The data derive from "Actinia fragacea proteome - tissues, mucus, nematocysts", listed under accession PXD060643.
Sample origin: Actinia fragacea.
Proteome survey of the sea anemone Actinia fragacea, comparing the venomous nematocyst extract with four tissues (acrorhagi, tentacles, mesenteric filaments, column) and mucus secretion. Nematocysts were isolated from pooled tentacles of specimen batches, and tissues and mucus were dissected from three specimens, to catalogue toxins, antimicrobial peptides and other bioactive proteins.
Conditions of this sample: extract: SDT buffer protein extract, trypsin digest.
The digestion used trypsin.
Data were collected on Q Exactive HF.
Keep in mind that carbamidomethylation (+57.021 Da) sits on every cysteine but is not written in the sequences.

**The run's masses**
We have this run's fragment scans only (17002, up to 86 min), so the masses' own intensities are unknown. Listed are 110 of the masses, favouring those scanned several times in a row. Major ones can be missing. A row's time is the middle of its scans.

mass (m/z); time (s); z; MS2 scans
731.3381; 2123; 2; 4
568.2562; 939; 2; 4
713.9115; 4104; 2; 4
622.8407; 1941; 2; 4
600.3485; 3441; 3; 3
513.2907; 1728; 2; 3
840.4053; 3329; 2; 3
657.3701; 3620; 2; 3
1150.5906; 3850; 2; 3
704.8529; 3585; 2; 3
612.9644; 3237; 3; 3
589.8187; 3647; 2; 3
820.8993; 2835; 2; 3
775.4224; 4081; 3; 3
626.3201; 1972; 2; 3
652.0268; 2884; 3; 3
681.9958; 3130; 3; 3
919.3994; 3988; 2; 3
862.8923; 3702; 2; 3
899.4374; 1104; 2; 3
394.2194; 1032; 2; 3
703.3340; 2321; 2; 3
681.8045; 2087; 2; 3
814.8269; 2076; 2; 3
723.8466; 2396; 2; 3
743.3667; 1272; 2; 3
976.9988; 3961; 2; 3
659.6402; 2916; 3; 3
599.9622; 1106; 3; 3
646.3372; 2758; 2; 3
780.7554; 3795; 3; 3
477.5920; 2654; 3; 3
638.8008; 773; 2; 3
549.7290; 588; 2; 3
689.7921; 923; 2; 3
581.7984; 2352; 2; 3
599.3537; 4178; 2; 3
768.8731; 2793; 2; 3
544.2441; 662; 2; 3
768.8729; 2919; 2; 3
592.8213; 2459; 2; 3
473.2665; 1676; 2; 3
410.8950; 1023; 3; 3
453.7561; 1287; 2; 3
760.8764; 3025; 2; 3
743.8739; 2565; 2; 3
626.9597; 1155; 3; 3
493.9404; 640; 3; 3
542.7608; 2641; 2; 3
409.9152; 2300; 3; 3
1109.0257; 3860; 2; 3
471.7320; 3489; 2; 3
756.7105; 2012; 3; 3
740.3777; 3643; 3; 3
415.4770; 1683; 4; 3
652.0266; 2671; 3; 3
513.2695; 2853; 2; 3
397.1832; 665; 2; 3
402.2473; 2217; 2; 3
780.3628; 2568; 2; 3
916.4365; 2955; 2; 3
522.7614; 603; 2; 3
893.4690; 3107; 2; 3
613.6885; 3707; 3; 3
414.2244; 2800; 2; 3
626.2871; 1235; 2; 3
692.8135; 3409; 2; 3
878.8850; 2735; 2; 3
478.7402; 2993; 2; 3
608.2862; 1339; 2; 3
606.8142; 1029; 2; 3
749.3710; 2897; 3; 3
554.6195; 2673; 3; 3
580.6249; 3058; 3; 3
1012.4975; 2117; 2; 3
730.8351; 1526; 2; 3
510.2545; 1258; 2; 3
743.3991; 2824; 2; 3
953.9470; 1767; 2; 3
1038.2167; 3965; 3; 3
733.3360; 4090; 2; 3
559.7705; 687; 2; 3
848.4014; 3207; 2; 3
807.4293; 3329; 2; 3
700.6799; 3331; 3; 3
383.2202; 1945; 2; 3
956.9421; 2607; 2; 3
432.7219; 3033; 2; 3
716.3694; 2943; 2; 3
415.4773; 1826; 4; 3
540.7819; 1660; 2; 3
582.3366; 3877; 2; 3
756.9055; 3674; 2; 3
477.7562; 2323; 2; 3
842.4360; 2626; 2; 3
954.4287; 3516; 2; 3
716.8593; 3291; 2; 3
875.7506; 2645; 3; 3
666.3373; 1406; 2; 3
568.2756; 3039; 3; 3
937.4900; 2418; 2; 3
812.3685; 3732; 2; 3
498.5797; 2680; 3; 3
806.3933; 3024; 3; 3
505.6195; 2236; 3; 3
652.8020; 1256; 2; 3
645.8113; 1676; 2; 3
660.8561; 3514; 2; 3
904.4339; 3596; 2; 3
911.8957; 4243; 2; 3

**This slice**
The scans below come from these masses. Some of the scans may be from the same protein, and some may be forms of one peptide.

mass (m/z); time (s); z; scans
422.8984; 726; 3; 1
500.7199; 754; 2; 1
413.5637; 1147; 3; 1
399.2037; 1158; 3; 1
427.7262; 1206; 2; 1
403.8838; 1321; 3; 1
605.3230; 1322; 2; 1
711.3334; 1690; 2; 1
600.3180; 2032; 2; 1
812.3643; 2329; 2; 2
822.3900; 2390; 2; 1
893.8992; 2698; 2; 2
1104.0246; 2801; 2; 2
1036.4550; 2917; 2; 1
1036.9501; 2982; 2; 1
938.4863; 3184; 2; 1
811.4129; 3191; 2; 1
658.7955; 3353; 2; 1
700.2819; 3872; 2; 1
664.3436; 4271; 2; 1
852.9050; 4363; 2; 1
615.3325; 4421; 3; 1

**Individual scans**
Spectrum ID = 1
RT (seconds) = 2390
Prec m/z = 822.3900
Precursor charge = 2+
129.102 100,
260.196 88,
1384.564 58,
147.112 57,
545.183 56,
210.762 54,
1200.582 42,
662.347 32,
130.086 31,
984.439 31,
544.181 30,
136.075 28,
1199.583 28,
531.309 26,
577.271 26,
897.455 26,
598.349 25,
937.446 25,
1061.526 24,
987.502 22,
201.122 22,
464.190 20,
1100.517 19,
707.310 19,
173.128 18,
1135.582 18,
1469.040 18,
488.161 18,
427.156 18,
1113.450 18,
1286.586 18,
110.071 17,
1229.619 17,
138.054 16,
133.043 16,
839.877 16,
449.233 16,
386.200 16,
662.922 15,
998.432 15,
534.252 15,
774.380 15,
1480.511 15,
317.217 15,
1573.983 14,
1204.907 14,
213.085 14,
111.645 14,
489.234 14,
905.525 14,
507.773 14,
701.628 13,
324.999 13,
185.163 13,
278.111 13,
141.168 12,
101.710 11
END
Assigned peaks:
* 147.112 = y1
* 260.196 = y2
* 531.309 = y5
* 774.380 = y7
* 937.446 = y8
* 1100.517 = y9
* 1286.586 = y10
* 707.310 = b6
* 998.432 = b8
* 1113.450 = b9
* 1384.564 = b12
* 129.102 = y1-H2O
* 130.086 = y1-NH3
* 136.075 = imm(Y)
ID: KGGDWYYQDGVDIK
Confidence: 0.99
Protein: Uncharacterized protein LOC116288480 isoform X1 (LOC116288480, A0A6P8H6L8, Actinia tenebrosa)

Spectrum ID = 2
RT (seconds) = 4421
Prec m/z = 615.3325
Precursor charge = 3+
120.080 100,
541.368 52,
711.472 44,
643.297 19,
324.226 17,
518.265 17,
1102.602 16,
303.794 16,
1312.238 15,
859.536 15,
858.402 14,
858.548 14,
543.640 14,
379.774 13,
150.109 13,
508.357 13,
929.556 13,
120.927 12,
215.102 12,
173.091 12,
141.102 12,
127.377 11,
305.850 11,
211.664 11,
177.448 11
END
Assigned peaks:
* 541.368 = y5
* 711.472 = y7
* 858.548 = y8
* 1102.602 = y10
* 643.297 = b6
* 215.102 = int(VD)
* 324.226 = int(LPI)
* 120.080 = imm(F)
ID: TQDGIQVDEFGLPILAK
Confidence: 0.90
Protein: Charged multivesicular body protein 5 (LOC116302441, A0A6P8ILD7, Actinia tenebrosa)

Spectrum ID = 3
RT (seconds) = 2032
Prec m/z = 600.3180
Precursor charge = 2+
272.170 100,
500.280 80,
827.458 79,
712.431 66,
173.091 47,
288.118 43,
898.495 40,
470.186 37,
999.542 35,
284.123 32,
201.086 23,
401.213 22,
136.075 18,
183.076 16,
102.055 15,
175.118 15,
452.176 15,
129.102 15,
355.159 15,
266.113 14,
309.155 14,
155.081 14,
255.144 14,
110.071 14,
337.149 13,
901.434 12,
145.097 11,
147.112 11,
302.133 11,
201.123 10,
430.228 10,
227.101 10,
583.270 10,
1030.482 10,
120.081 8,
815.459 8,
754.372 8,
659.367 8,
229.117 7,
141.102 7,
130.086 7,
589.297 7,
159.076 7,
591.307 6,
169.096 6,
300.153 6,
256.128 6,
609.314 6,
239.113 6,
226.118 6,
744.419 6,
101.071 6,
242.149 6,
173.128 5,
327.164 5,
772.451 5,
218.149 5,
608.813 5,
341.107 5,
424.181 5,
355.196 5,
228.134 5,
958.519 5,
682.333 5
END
Assigned peaks:
* 175.118 = y1
* 272.170 = y2
* 401.213 = y3
* 500.280 = y4
* 712.431 = y6
* 827.458 = y7
* 898.495 = y8
* 999.542 = y9
* 201.086 = b2
* 302.133 = b3
* 255.144 = y2-NH3
* 183.076 = b2-H2O
* 284.123 = b3-H2O
* 355.159 = b4-H2O
* 470.186 = b5-H2O
* 583.270 = b6-H2O
* 682.333 = b7-H2O
* 102.055 = a1
* 173.091 = a2
* 591.307 = precursor-H2O 2+
* 201.123 = int(DL-CO)
* 227.101 = int(EP)
* 229.117 = int(DL)
* 288.118 = int(TAD)
* 300.153 = int(ADL)
ID: EATADLVVEPR
Confidence: 0.99
Protein: Uncharacterized protein LOC116287767 isoform X1 (LOC116287767, A0A6P8H4F4, Actinia tenebrosa)

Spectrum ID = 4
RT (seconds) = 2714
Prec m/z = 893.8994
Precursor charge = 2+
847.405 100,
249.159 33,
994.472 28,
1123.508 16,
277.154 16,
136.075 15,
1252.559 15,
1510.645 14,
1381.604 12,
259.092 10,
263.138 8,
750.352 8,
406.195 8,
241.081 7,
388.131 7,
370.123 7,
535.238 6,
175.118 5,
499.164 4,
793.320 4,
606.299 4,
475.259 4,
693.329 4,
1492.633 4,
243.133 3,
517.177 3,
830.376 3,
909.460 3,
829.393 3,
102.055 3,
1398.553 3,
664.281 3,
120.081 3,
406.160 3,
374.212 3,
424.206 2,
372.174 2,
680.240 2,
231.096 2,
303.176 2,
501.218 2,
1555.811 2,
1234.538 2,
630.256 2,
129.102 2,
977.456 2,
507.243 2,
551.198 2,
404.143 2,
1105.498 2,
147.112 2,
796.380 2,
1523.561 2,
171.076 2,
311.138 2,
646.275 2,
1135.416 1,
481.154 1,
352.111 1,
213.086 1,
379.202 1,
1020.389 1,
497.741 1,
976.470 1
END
Assigned peaks:
* 175.118 = y1
* 303.176 = y2
* 374.212 = y3
* 475.259 = y4
* 606.299 = y5
* 693.329 = y6
* 750.352 = y7
* 847.405 = y8
* 424.206 = y8 2+
* 994.472 = y9
* 497.741 = y9 2+
* 1123.508 = y10
* 1252.559 = y11
* 1381.604 = y12
* 1510.645 = y13
* 277.154 = b2
* 406.195 = b3
* 535.238 = b4
* 664.281 = b5
* 793.320 = b6
* 829.393 = y8-H2O
* 830.376 = y8-NH3
* 976.470 = y9-H2O
* 1105.498 = y10-H2O
* 1234.538 = y11-H2O
* 1492.633 = y13-H2O
* 646.275 = b5-H2O
* 249.159 = a2
* 507.243 = a4
* 231.096 = int(EE-CO)
* 241.081 = int(EE-H2O)
* 243.133 = int(IE)
* 259.092 = int(EE)
* 370.123 = int(EEE-H2O)
* 372.174 = int(IEE)
* 388.131 = int(EEE)
* 406.160 = int(EEF)
* 501.218 = int(IEEE)
* 517.177 = int(EEEE)
* 102.055 = imm(E)
* 120.081 = imm(F)
* 136.075 = imm(Y)
ID: YIEEEEFPGSMTAQR
Confidence: 0.99
Protein: Uncharacterized protein LOC116287130 isoform X1 (LOC116287130, A0A6P8HAV6, Actinia tenebrosa)

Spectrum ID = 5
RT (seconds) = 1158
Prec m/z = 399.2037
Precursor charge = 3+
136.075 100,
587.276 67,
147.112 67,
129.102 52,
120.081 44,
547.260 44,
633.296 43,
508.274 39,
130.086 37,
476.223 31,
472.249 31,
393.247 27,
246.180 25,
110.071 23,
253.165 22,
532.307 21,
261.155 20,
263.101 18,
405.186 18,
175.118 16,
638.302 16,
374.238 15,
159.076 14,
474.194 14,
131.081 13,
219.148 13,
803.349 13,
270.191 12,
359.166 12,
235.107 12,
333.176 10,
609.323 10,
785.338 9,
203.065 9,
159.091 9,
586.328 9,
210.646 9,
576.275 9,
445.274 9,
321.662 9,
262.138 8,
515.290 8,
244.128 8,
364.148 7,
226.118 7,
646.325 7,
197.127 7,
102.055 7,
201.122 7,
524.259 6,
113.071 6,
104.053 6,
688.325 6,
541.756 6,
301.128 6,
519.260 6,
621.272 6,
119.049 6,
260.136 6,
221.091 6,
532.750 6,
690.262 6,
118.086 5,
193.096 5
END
Assigned peaks:
* 147.112 = y1
* 246.180 = y2
* 393.247 = y3
* 197.127 = y3 2+
* 508.274 = y4
* 609.323 = y5
* 541.756 = y9 2+
* 270.191 = b2
* 472.249 = b4
* 587.276 = b5
* 688.325 = b6
* 803.349 = b7
* 129.102 = y1-H2O
* 130.086 = y1-NH3
* 532.750 = y9-H2O 2+
* 253.165 = b2-NH3
* 785.338 = b7-H2O
* 359.166 = int(RSD)
* 364.148 = int(TDF)
* 474.194 = int(RSDD)
* 120.081 = imm(F)
ID: IRSDDTDFVK
Confidence: 0.99
Protein: Uncharacterized protein LOC116288480 isoform X1 (LOC116288480, A0A6P8H6L8, Actinia tenebrosa)

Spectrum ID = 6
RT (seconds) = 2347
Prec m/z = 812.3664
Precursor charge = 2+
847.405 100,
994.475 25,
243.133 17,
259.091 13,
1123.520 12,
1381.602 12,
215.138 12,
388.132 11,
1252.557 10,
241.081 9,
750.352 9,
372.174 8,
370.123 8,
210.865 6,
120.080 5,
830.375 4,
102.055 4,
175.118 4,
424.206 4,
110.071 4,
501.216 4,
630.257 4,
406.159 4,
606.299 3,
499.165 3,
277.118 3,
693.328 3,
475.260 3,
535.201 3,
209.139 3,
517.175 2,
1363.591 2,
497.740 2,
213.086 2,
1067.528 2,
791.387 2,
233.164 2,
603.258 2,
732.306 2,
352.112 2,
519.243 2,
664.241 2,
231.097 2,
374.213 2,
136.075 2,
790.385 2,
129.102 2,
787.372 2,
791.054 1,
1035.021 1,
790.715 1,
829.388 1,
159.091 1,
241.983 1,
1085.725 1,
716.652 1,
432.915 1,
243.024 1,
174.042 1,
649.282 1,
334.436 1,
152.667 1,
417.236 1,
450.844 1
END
Compared with scan 4, this peptide measures about 163.07 Da lighter. Recurring here: that scan's y7, y8, y8 2+, y9, y9 2+, y10, y11 and y12. Moved by the same mass: that scan's b3 to 243.133 (b2 here), b4 to 372.174 (b3 here), b5 to 501.216 (b4 here), b6 to 630.257 (b5 here).
Assigned peaks:
* 175.118 = y1
* 374.213 = y3
* 475.260 = y4
* 606.299 = y5
* 693.328 = y6
* 750.352 = y7
* 847.405 = y8
* 424.206 = y8 2+
* 994.475 = y9
* 497.740 = y9 2+
* 1123.520 = y10
* 1252.557 = y11
* 1381.602 = y12
* 243.133 = b2
* 372.174 = b3
* 501.216 = b4
* 630.257 = b5
* 829.388 = y8-H2O
* 830.375 = y8-NH3
* 1363.591 = y12-H2O
* 215.138 = a2
* 231.097 = int(EE-CO)
* 241.081 = int(EE-H2O)
* 259.091 = int(EE)
* 277.118 = int(EF)
* 370.123 = int(EEE-H2O)
* 388.132 = int(EEE)
* 406.159 = int(EEF)
* 517.175 = int(EEEE)
* 535.201 = int(EEEF)
* 102.055 = imm(E)
* 120.080 = imm(F)
ID: IEEEEFPGSMTAQR
Confidence: 0.99
Protein: Uncharacterized protein LOC116287130 isoform X1 (LOC116287130, A0A6P8HAV6, Actinia tenebrosa)

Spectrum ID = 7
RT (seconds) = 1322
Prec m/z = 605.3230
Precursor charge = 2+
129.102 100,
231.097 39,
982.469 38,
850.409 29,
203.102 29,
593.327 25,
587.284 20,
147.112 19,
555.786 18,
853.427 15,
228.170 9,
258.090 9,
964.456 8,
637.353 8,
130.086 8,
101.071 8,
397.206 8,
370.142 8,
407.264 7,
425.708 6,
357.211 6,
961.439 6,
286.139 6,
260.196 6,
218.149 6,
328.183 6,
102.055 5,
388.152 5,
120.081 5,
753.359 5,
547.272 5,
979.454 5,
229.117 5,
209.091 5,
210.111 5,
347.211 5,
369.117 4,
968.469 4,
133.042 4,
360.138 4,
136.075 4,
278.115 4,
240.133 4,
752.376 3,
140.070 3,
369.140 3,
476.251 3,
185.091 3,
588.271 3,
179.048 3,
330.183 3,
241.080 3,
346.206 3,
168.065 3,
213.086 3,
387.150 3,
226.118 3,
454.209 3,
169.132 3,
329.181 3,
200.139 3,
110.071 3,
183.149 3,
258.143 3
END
Assigned peaks:
* 147.112 = y1
* 260.196 = y2
* 407.264 = y3
* 637.353 = y5
* 752.376 = y6
* 853.427 = y7
* 982.469 = y8
* 555.786 = y9 2+
* 228.170 = b2
* 357.211 = b3
* 129.102 = y1-H2O
* 130.086 = y1-NH3
* 964.456 = y8-H2O
* 547.272 = y9-NH3 2+
* 102.055 = imm(E)
* 120.081 = imm(F)
ID: VKETDTEFLK
Confidence: 0.99
Protein: Uncharacterized protein LOC116288480 isoform X1 (LOC116288480, A0A6P8H6L8, Actinia tenebrosa)

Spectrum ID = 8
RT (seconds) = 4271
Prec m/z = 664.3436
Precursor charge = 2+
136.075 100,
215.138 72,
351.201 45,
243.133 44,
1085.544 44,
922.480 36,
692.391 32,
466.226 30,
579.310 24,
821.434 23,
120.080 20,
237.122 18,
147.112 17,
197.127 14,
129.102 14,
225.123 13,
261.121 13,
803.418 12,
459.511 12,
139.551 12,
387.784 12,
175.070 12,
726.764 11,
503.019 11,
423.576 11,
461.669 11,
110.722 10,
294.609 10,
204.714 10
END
Assigned peaks:
* 147.112 = y1
* 351.201 = y3
* 466.226 = y4
* 579.310 = y5
* 692.391 = y6
* 821.434 = y7
* 922.480 = y8
* 1085.544 = y9
* 243.133 = b2
* 129.102 = y1-H2O
* 803.418 = y7-H2O
* 225.123 = b2-H2O
* 215.138 = a2
* 120.080 = imm(F)
* 136.075 = imm(Y)
ID: ELYTELLDGFK
Confidence: 0.99
Protein: Protein MIX23 (LOC116289922, A0A6P8HCC2, Actinia tenebrosa)

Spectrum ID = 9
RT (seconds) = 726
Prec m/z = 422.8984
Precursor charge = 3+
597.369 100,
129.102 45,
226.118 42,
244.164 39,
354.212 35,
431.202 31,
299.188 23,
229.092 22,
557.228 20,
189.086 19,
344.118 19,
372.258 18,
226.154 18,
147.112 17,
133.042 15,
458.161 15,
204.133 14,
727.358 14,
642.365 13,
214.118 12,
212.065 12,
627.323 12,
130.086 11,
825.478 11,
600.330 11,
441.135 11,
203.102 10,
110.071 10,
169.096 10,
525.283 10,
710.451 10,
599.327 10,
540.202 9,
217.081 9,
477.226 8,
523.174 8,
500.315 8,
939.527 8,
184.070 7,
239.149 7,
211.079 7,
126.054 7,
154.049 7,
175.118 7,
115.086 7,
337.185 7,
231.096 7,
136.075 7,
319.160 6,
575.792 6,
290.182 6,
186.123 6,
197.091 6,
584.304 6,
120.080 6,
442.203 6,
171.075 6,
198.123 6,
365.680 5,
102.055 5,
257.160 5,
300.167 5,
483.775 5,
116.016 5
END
Assigned peaks:
* 147.112 = y1
* 244.164 = y2
* 372.258 = y3
* 500.315 = y4
* 597.369 = y5
* 299.188 = y5 2+
* 710.451 = y6
* 825.478 = y7
* 939.527 = y8
* 584.304 = y10 2+
* 214.118 = b2
* 442.203 = b4
* 557.228 = b5
* 129.102 = y1-H2O
* 130.086 = y1-NH3
* 226.154 = y2-H2O
* 575.792 = y10-NH3 2+
* 197.091 = b2-NH3
* 540.202 = b5-NH3
* 186.123 = a2
* 300.167 = a3
* 344.118 = int(NND)
* 354.212 = int(PQK)
* 458.161 = int(NNND)
ID: VNNNDLPQKPK
Confidence: 0.99
Protein: Uncharacterized protein LOC116288480 isoform X1 (LOC116288480, A0A6P8H6L8, Actinia tenebrosa)

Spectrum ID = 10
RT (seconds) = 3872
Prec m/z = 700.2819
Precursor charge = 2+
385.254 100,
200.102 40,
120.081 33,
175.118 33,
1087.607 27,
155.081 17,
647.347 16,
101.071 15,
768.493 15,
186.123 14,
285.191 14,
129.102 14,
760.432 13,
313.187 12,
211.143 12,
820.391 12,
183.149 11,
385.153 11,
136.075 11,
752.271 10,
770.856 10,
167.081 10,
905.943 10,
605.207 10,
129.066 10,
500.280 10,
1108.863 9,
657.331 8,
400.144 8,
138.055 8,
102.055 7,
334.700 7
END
Assigned peaks: no assignments
ID: not identified

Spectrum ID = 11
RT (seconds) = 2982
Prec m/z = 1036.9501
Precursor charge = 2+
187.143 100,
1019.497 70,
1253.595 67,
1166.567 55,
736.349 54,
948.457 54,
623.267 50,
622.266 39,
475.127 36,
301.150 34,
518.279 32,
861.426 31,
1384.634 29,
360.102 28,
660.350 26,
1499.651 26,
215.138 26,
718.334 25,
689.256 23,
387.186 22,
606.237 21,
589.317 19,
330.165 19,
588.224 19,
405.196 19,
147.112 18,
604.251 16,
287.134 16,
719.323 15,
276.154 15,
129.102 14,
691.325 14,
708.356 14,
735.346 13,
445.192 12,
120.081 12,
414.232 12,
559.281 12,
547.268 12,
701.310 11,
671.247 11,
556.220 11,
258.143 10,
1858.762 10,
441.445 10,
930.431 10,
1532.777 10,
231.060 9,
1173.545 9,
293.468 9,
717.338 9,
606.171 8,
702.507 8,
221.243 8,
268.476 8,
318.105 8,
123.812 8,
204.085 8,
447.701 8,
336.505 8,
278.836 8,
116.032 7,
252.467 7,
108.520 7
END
Assigned peaks:
* 147.112 = y1
* 276.154 = y2
* 405.196 = y3
* 518.279 = y4
* 589.317 = y5
* 660.350 = y6
* 861.426 = y8
* 948.457 = y9
* 1019.497 = y10
* 1166.567 = y11
* 1253.595 = y12
* 1384.634 = y13
* 1499.651 = y14
* 1858.762 = y17
* 215.138 = b2
* 330.165 = b3
* 445.192 = b4
* 689.256 = b6
* 129.102 = y1-H2O
* 258.143 = y2-H2O
* 387.186 = y3-H2O
* 556.220 = b5-H2O
* 671.247 = b6-H2O
* 187.143 = a2
* 231.060 = int(DD)
* 360.102 = int(DDE)
* 475.127 = int(DDED)
* 120.081 = imm(F)
ID: TIDDEDMSFASSNAALEQ(deam)K
Confidence: 0.99
Protein: Uncharacterized protein LOC116287130 isoform X1 (LOC116287130, A0A6P8HAV6, Actinia tenebrosa)

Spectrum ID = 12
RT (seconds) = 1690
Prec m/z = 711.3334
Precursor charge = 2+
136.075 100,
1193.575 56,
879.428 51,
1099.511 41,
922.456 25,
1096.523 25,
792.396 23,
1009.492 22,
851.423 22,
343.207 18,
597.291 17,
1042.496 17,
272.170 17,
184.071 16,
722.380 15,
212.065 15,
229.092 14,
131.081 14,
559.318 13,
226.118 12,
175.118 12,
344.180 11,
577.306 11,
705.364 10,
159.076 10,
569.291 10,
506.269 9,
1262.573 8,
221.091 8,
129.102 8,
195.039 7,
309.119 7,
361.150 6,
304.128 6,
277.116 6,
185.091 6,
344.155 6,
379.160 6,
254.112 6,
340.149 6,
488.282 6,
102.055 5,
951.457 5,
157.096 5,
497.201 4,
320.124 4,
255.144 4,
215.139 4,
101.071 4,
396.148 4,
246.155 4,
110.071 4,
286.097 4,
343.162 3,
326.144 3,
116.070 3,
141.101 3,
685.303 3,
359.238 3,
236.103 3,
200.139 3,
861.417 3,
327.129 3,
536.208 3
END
Assigned peaks:
* 175.118 = y1
* 246.155 = y2
* 359.238 = y3
* 488.282 = y4
* 559.318 = y5
* 722.380 = y6
* 851.423 = y7
* 922.456 = y8
* 1009.492 = y9
* 1096.523 = y10
* 1193.575 = y11
* 597.291 = y11 2+
* 229.092 = b2
* 326.144 = b3
* 212.065 = b2-NH3
* 309.119 = b3-NH3
* 396.148 = b4-NH3
* 131.081 = int(SA-CO)
* 157.096 = int(PS-CO)
* 159.076 = int(SA)
* 185.091 = int(PS)
* 343.162 = int(PSSA)
* 102.055 = imm(E)
* 136.075 = imm(Y)
ID: NNPSSAEYAEIAR
Confidence: 0.99
Protein: Uncharacterized protein LOC116287767 isoform X1 (LOC116287767, A0A6P8H4F4, Actinia tenebrosa)

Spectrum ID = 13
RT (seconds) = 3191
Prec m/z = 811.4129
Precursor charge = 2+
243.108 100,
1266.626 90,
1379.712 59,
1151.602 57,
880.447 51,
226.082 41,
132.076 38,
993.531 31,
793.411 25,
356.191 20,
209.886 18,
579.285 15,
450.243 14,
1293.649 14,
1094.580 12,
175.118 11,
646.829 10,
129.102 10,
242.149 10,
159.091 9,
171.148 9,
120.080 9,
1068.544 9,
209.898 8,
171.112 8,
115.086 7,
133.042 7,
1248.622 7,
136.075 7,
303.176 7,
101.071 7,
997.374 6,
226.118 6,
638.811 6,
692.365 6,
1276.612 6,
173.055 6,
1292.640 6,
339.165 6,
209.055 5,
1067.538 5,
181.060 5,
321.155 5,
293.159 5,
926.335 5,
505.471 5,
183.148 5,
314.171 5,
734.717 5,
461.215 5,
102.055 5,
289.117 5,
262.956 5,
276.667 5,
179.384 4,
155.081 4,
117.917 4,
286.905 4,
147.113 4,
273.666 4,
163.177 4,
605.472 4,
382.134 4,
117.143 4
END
Assigned peaks:
* 175.118 = y1
* 303.176 = y2
* 450.243 = y3
* 579.285 = y4
* 692.365 = y5
* 793.411 = y6
* 880.447 = y7
* 993.531 = y8
* 1094.580 = y9
* 1151.602 = y10
* 1266.626 = y11
* 1379.712 = y12
* 243.108 = b2
* 356.191 = b3
* 1248.622 = y11-H2O
* 226.082 = b2-NH3
* 339.165 = b3-NH3
* 173.055 = int(DG)
* 242.149 = int(QI)
* 101.071 = imm(Q)
* 102.055 = imm(E)
* 120.080 = imm(F)
ID: NQIDGTLSTIEFQR
Confidence: 0.99
Protein: Charged multivesicular body protein 4b-like (LOC116300389, A0A6P8IEC3, Actinia tenebrosa)

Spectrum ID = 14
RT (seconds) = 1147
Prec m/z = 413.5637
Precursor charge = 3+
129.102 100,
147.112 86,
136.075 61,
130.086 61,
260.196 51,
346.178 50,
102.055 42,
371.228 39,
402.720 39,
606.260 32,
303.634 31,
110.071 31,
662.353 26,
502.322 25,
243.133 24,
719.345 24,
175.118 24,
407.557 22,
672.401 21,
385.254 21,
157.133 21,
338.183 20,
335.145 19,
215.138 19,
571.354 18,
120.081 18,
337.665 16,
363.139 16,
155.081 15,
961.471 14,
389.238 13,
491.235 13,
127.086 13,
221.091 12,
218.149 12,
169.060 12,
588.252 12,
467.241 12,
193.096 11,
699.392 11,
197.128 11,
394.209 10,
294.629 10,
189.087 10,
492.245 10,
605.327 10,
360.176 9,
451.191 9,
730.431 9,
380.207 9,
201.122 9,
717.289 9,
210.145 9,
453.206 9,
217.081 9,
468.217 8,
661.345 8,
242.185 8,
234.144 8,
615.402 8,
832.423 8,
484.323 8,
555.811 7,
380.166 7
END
Assigned peaks:
* 147.112 = y1
* 260.196 = y2
* 389.238 = y3
* 502.322 = y4
* 615.402 = y5
* 730.431 = y6
* 129.102 = y1-H2O
* 130.086 = y1-NH3
* 242.185 = y2-H2O
* 371.228 = y3-H2O
* 169.060 = b2-H2O
* 363.139 = b4-H2O
* 491.235 = b5-H2O
* 606.260 = b6-H2O
* 303.634 = b6-H2O 2+
* 719.345 = b7-H2O
* 360.176 = b7-H2O 2+
* 832.423 = b8-H2O
* 961.471 = b9-H2O
* 102.055 = a1
* 407.557 = precursor-H2O 3+
* 215.138 = int(LE-CO)
* 243.133 = int(LE)
* 110.071 = imm(H)
ID: EGGHKDLLEIK
Confidence: 0.99
Protein: Uncharacterized protein LOC116288480 isoform X1 (LOC116288480, A0A6P8H6L8, Actinia tenebrosa)

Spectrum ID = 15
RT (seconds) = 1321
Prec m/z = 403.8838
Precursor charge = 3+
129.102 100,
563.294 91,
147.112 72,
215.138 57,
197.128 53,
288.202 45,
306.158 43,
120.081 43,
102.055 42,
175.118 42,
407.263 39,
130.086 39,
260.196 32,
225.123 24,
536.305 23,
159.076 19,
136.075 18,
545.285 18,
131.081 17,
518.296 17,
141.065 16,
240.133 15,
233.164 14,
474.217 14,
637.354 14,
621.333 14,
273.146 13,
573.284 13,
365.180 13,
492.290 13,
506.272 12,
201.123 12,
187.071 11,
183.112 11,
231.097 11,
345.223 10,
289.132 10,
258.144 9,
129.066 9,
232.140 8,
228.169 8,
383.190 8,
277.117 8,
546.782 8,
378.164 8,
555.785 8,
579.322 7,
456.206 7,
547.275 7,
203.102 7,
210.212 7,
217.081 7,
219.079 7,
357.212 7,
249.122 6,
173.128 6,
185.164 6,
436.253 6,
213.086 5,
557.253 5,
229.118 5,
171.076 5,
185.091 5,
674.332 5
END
The same neutral mass as scan 7, at another charge and at about the same time. The peaks in common include that scan's b2, b3, y1, y2, y3, y5 and y9 2+.
Assigned peaks:
* 147.112 = y1
* 260.196 = y2
* 407.263 = y3
* 536.305 = y4
* 637.354 = y5
* 555.785 = y9 2+
* 228.169 = b2
* 357.212 = b3
* 573.284 = b5
* 674.332 = b6
* 129.102 = y1-H2O
* 130.086 = y1-NH3
* 518.296 = y4-H2O
* 546.782 = y9-H2O 2+
* 547.275 = y9-NH3 2+
* 378.164 = int(TEF)
* 474.217 = int(KETD)
* 102.055 = imm(E)
* 120.081 = imm(F)
ID: VKETDTEFLK
Confidence: 0.99
Protein: Uncharacterized protein LOC116288480 isoform X1 (LOC116288480, A0A6P8H6L8, Actinia tenebrosa)

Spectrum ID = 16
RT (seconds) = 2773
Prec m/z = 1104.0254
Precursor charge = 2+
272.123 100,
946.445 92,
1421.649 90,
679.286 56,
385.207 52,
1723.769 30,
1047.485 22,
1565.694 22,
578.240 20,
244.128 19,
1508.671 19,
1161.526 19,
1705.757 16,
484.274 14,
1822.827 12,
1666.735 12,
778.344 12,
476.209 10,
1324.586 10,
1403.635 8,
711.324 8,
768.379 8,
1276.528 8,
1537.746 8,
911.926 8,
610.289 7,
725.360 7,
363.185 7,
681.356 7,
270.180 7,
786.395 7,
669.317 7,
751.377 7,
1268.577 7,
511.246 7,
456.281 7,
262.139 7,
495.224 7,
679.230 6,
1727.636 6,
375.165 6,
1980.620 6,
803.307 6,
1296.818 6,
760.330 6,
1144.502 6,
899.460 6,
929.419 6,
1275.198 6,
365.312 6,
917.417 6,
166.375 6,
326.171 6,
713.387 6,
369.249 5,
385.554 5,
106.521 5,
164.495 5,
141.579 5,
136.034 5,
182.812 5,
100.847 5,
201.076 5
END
Assigned peaks:
* 262.139 = y2
* 578.240 = y5
* 679.286 = y6
* 778.344 = y7
* 946.445 = y9
* 1047.485 = y10
* 1161.526 = y11
* 1324.586 = y12
* 1421.649 = y13
* 711.324 = y13 2+
* 1508.671 = y14
* 1565.694 = y15
* 1666.735 = y16
* 1723.769 = y17
* 1822.827 = y18
* 911.926 = y18 2+
* 272.123 = b3
* 385.207 = b4
* 484.274 = b5
* 786.395 = b9
* 760.330 = y7-H2O
* 929.419 = y9-NH3
* 1144.502 = y11-NH3
* 1403.635 = y13-H2O
* 1705.757 = y17-H2O
* 681.356 = b8-H2O
* 768.379 = b9-H2O
* 244.128 = a3
* 456.281 = a5
* 270.180 = int(GVI)
* 369.249 = int(GVIV)
* 375.165 = int(PYN)
* 476.209 = int(PYNT)
ID: DGVIVGTGSPYNTPAVTSNDDK
Confidence: 0.99
Protein: Hemicentin-1-like (LOC116308650, A0A6P8J5L6, Actinia tenebrosa)

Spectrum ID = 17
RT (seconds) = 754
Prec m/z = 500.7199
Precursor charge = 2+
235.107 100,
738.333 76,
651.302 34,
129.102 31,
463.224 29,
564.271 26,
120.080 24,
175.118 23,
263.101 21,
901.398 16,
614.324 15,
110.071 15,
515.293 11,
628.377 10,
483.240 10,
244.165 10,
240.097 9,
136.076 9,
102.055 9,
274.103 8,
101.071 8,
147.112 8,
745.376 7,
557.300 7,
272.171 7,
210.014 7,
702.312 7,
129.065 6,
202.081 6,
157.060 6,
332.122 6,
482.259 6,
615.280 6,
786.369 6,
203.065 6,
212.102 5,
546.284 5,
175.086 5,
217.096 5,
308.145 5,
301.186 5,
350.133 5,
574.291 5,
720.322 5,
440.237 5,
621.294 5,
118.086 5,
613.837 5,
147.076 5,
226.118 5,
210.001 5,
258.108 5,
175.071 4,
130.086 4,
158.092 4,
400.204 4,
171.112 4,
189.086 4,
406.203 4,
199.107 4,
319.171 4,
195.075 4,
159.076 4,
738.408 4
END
Assigned peaks:
* 175.118 = y1
* 319.171 = y3
* 406.203 = y4
* 463.224 = y5
* 564.271 = y6
* 651.302 = y7
* 738.333 = y8
* 263.101 = b2
* 350.133 = b3
* 158.092 = y1-NH3
* 720.322 = y8-H2O
* 332.122 = b3-H2O
* 235.107 = a2
* 147.076 = int(SS-CO)
* 157.060 = int(SS-H2O)
* 159.076 = int(TG)
* 175.071 = int(SS)
* 189.086 = int(ST)
* 120.080 = imm(F)
ID: DFSSTGSSGR
Confidence: 0.99
Protein: Uncharacterized protein LOC116295117 isoform X1 (LOC116295117, A0A6P8I1F0, Actinia tenebrosa)

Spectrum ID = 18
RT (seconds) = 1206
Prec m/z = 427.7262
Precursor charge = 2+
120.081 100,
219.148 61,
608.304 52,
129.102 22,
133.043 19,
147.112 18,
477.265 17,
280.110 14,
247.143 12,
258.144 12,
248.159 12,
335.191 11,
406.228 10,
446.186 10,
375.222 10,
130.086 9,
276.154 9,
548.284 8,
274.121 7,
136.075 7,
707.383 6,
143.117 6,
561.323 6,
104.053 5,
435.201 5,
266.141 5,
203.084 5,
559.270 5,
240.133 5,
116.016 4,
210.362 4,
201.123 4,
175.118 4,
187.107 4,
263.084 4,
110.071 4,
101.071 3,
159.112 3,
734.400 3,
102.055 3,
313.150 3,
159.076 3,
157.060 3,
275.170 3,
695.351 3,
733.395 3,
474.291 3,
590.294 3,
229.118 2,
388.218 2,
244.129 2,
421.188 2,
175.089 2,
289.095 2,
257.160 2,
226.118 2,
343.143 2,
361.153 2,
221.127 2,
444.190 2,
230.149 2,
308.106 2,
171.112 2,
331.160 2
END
Assigned peaks:
* 147.112 = y1
* 248.159 = y2
* 335.191 = y3
* 406.228 = y4
* 477.265 = y5
* 608.304 = y6
* 247.143 = b2
* 129.102 = y1-H2O
* 130.086 = y1-NH3
* 230.149 = y2-H2O
* 388.218 = y4-H2O
* 590.294 = y6-H2O
* 219.148 = a2
* 159.076 = int(AS)
* 175.089 = int(MA-CO)
* 203.084 = int(MA)
* 274.121 = int(MAA)
* 331.160 = int(AAST)
* 361.153 = int(MAAS)
* 104.053 = imm(M)
* 120.081 = imm(F)
ID: FVMAASTK
Confidence: 0.99
Protein: Inositol-1-monophosphatase (LOC116296610, A0A6P8I709, Actinia tenebrosa)

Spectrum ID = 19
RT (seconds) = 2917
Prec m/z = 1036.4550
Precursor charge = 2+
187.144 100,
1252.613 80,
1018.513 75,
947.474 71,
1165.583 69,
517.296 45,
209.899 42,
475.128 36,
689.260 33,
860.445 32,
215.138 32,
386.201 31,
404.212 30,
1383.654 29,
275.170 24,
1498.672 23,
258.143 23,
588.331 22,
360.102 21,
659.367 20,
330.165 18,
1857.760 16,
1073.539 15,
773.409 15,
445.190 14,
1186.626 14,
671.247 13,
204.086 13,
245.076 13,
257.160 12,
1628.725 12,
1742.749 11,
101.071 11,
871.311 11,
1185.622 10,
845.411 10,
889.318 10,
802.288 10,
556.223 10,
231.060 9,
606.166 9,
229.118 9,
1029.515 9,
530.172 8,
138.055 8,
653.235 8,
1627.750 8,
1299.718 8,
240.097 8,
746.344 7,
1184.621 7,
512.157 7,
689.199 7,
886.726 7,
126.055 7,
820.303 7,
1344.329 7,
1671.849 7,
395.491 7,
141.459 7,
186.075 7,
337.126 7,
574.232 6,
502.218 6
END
Compared with scan 11, this peptide measures about 0.99 Da lighter. Recurring here: that scan's b2, b3, b4 and b6. Moved by the same mass: scan 11's y2 to 275.170, y3 to 404.212, y4 to 517.296, y5 to 588.331, y6 to 659.367.
Assigned peaks:
* 275.170 = y2
* 404.212 = y3
* 517.296 = y4
* 588.331 = y5
* 659.367 = y6
* 773.409 = y7
* 860.445 = y8
* 947.474 = y9
* 1018.513 = y10
* 1165.583 = y11
* 1252.613 = y12
* 1383.654 = y13
* 1498.672 = y14
* 1742.749 = y16
* 1857.760 = y17
* 215.138 = b2
* 330.165 = b3
* 445.190 = b4
* 574.232 = b5
* 689.260 = b6
* 820.303 = b7
* 257.160 = y2-H2O
* 258.143 = y2-NH3
* 386.201 = y3-H2O
* 556.223 = b5-H2O
* 671.247 = b6-H2O
* 802.288 = b7-H2O
* 889.318 = b8-H2O
* 187.144 = a2
* 229.118 = int(ID)
* 231.060 = int(DD)
* 245.076 = int(DE)
* 360.102 = int(DDE)
* 475.128 = int(DDED)
* 101.071 = imm(Q)
ID: TIDDEDMSFASSNAALEQK
Confidence: 0.90
Protein: Uncharacterized protein LOC116287130 isoform X1 (LOC116287130, A0A6P8HAV6, Actinia tenebrosa)

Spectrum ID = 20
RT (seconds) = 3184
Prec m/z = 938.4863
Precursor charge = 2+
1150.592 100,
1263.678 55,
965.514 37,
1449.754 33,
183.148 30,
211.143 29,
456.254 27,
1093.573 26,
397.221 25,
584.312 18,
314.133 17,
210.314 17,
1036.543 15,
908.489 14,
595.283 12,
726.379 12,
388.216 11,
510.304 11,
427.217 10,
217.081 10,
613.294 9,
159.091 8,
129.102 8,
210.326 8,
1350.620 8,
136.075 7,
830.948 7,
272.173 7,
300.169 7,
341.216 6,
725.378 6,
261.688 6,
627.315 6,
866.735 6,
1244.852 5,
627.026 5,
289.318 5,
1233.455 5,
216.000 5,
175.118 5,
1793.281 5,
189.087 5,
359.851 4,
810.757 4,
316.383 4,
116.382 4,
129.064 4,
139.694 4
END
Assigned peaks:
* 175.118 = y1
* 272.173 = y2
* 456.254 = y4
* 584.312 = y5
* 908.489 = y8
* 965.514 = y9
* 1036.543 = y10
* 1093.573 = y11
* 1150.592 = y12
* 1263.678 = y13
* 1449.754 = y14
* 725.378 = y14 2+
* 217.081 = b2
* 314.133 = b3
* 427.217 = b4
* 613.294 = b5
* 726.379 = b6
* 595.283 = b5-H2O
* 189.087 = a2
* 129.064 = int(GA)
* 183.148 = int(PI-CO)
* 211.143 = int(PI)
* 300.169 = int(IW)
* 397.221 = int(PIW)
* 510.304 = int(PIWL)
* 159.091 = imm(W)
ID: SEPIWLGGAGPQVQPSPR
Confidence: 0.99
Protein: Uncharacterized protein LOC116288480 isoform X1 (LOC116288480, A0A6P8H6L8, Actinia tenebrosa)

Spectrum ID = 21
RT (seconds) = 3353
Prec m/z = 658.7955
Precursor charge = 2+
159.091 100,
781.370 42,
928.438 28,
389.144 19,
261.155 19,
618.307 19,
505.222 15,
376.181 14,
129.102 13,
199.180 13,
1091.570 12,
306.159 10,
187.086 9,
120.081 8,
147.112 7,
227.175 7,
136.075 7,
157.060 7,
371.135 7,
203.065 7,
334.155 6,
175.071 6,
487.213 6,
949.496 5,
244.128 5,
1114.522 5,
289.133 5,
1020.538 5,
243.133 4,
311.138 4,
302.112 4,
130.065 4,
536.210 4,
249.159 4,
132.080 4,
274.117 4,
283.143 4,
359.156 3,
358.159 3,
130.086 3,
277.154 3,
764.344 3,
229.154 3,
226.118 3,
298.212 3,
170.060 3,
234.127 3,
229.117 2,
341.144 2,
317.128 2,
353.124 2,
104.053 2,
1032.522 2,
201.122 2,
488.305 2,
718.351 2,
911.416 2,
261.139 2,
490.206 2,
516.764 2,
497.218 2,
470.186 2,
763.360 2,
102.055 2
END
Assigned peaks:
* 147.112 = y1
* 261.155 = y2
* 376.181 = y3
* 505.222 = y4
* 618.307 = y5
* 781.370 = y6
* 928.438 = y7
* 1114.522 = y8
* 203.065 = b2
* 389.144 = b3
* 536.210 = b4
* 129.102 = y1-H2O
* 130.086 = y1-NH3
* 244.128 = y2-NH3
* 359.156 = y3-NH3
* 487.213 = y4-H2O
* 763.360 = y6-H2O
* 764.344 = y6-NH3
* 911.416 = y7-NH3
* 371.135 = b3-H2O
* 175.071 = a2
* 243.133 = int(LE)
* 249.159 = int(YL-CO)
* 274.117 = int(DW-CO)
* 277.154 = int(YL)
* 283.143 = int(FY-CO)
* 302.112 = int(DW)
* 306.159 = int(WF-CO)
* 311.138 = int(FY)
* 334.155 = int(WF)
* 358.159 = int(LED)
* 497.218 = int(WFY)
* 102.055 = imm(E)
* 120.081 = imm(F)
* 136.075 = imm(Y)
* 159.091 = imm(W)
ID: SDWFYLEDNK
Confidence: 0.99
Protein: Uncharacterized protein LOC116288480 isoform X1 (LOC116288480, A0A6P8H6L8, Actinia tenebrosa)
Probably mixed in: LIAAGFQELVEK (2+, m/z 659.38): b2 227.175, b3 298.212, y4 488.305, y8 949.496, y9 1020.538, y10 1091.570

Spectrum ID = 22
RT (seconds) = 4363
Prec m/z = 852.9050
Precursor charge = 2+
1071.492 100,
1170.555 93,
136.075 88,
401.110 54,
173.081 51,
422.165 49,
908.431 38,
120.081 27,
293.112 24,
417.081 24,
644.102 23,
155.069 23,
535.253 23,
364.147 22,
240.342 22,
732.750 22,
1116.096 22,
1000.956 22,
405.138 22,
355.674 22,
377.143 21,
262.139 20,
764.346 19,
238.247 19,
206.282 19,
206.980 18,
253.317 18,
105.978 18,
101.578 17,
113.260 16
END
Assigned peaks:
* 262.139 = y2
* 908.431 = y8
* 1071.492 = y9
* 1170.555 = y10
* 422.165 = b4
* 535.253 = b5
* 405.138 = b4-NH3
* 364.147 = int(YAE)
* 120.081 = imm(F)
* 136.075 = imm(Y)
ID: SGYNIVYAELADFDK
Confidence: 0.85
Protein: Uncharacterized protein LOC116287767 isoform X1 (LOC116287767, A0A6P8H4F4, Actinia tenebrosa)

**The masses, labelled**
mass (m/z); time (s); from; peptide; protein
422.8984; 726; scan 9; VNNNDLPQKPK; Uncharacterized protein LOC116288480 isoform X1 (A0A6P8H6L8)
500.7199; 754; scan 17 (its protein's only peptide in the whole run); DFSSTGSSGR; Uncharacterized protein LOC116295117 isoform X1 (A0A6P8I1F0) (rests on one peptide)
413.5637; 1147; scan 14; EGGHKDLLEIK; Uncharacterized protein LOC116288480 isoform X1 (A0A6P8H6L8)
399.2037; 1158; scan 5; IRSDDTDFVK; Uncharacterized protein LOC116288480 isoform X1 (A0A6P8H6L8)
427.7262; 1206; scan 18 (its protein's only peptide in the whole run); FVMAASTK; Inositol-1-monophosphatase (A0A6P8I709) (rests on one peptide)
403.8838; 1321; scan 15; VKETDTEFLK; Uncharacterized protein LOC116288480 isoform X1 (A0A6P8H6L8)
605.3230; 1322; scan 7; VKETDTEFLK; Uncharacterized protein LOC116288480 isoform X1 (A0A6P8H6L8)
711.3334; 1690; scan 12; NNPSSAEYAEIAR; Uncharacterized protein LOC116287767 isoform X1 (A0A6P8H4F4)
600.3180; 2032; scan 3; EATADLVVEPR; Uncharacterized protein LOC116287767 isoform X1 (A0A6P8H4F4)
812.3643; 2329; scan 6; IEEEEFPGSMTAQR; Uncharacterized protein LOC116287130 isoform X1 (A0A6P8HAV6)
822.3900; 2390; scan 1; KGGDWYYQDGVDIK; Uncharacterized protein LOC116288480 isoform X1 (A0A6P8H6L8)
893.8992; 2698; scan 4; YIEEEEFPGSMTAQR; Uncharacterized protein LOC116287130 isoform X1 (A0A6P8HAV6)
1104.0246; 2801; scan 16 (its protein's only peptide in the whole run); DGVIVGTGSPYNTPAVTSNDDK; Hemicentin-1-like (A0A6P8J5L6) (rests on one peptide)
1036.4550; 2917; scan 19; TIDDEDMSFASSNAALEQK; Uncharacterized protein LOC116287130 isoform X1 (A0A6P8HAV6)
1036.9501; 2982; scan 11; TIDDEDMSFASSNAALEQ(deam)K; Uncharacterized protein LOC116287130 isoform X1 (A0A6P8HAV6)
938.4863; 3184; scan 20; SEPIWLGGAGPQVQPSPR; Uncharacterized protein LOC116288480 isoform X1 (A0A6P8H6L8)
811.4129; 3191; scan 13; NQIDGTLSTIEFQR; Charged multivesicular body protein 4b-like (A0A6P8IEC3)
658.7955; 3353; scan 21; SDWFYLEDNK; Uncharacterized protein LOC116288480 isoform X1 (A0A6P8H6L8)
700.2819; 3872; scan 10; unassigned; -
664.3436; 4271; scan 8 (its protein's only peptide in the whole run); ELYTELLDGFK; Protein MIX23 (A0A6P8HCC2) (rests on one peptide)
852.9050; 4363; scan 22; SGYNIVYAELADFDK; Uncharacterized protein LOC116287767 isoform X1 (A0A6P8H4F4)
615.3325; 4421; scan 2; TQDGIQVDEFGLPILAK; Charged multivesicular body protein 5 (A0A6P8ILD7)

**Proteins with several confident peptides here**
- Scans 1, 5, 7, 9, 14, 15, 20 and 21: 7 peptides of Uncharacterized protein LOC116288480 isoform X1 (LOC116288480, A0A6P8H6L8, Actinia tenebrosa). These scans cover residues 49-58, 96-106, 109-118, 184-194, 208-221, 283-292 and 333-350 of its 366 residues.
- Scans 3, 12 and 22: 3 peptides of Uncharacterized protein LOC116287767 isoform X1 (LOC116287767, A0A6P8H4F4, Actinia tenebrosa). These scans cover residues 132-142, 237-251 and 262-274 of its 287 residues.
- Scans 4, 6, 11 and 19: 3 peptides of Uncharacterized protein LOC116287130 isoform X1 (LOC116287130, A0A6P8HAV6, Actinia tenebrosa). These scans cover residues 721-735 and 789-807 of its 892 residues.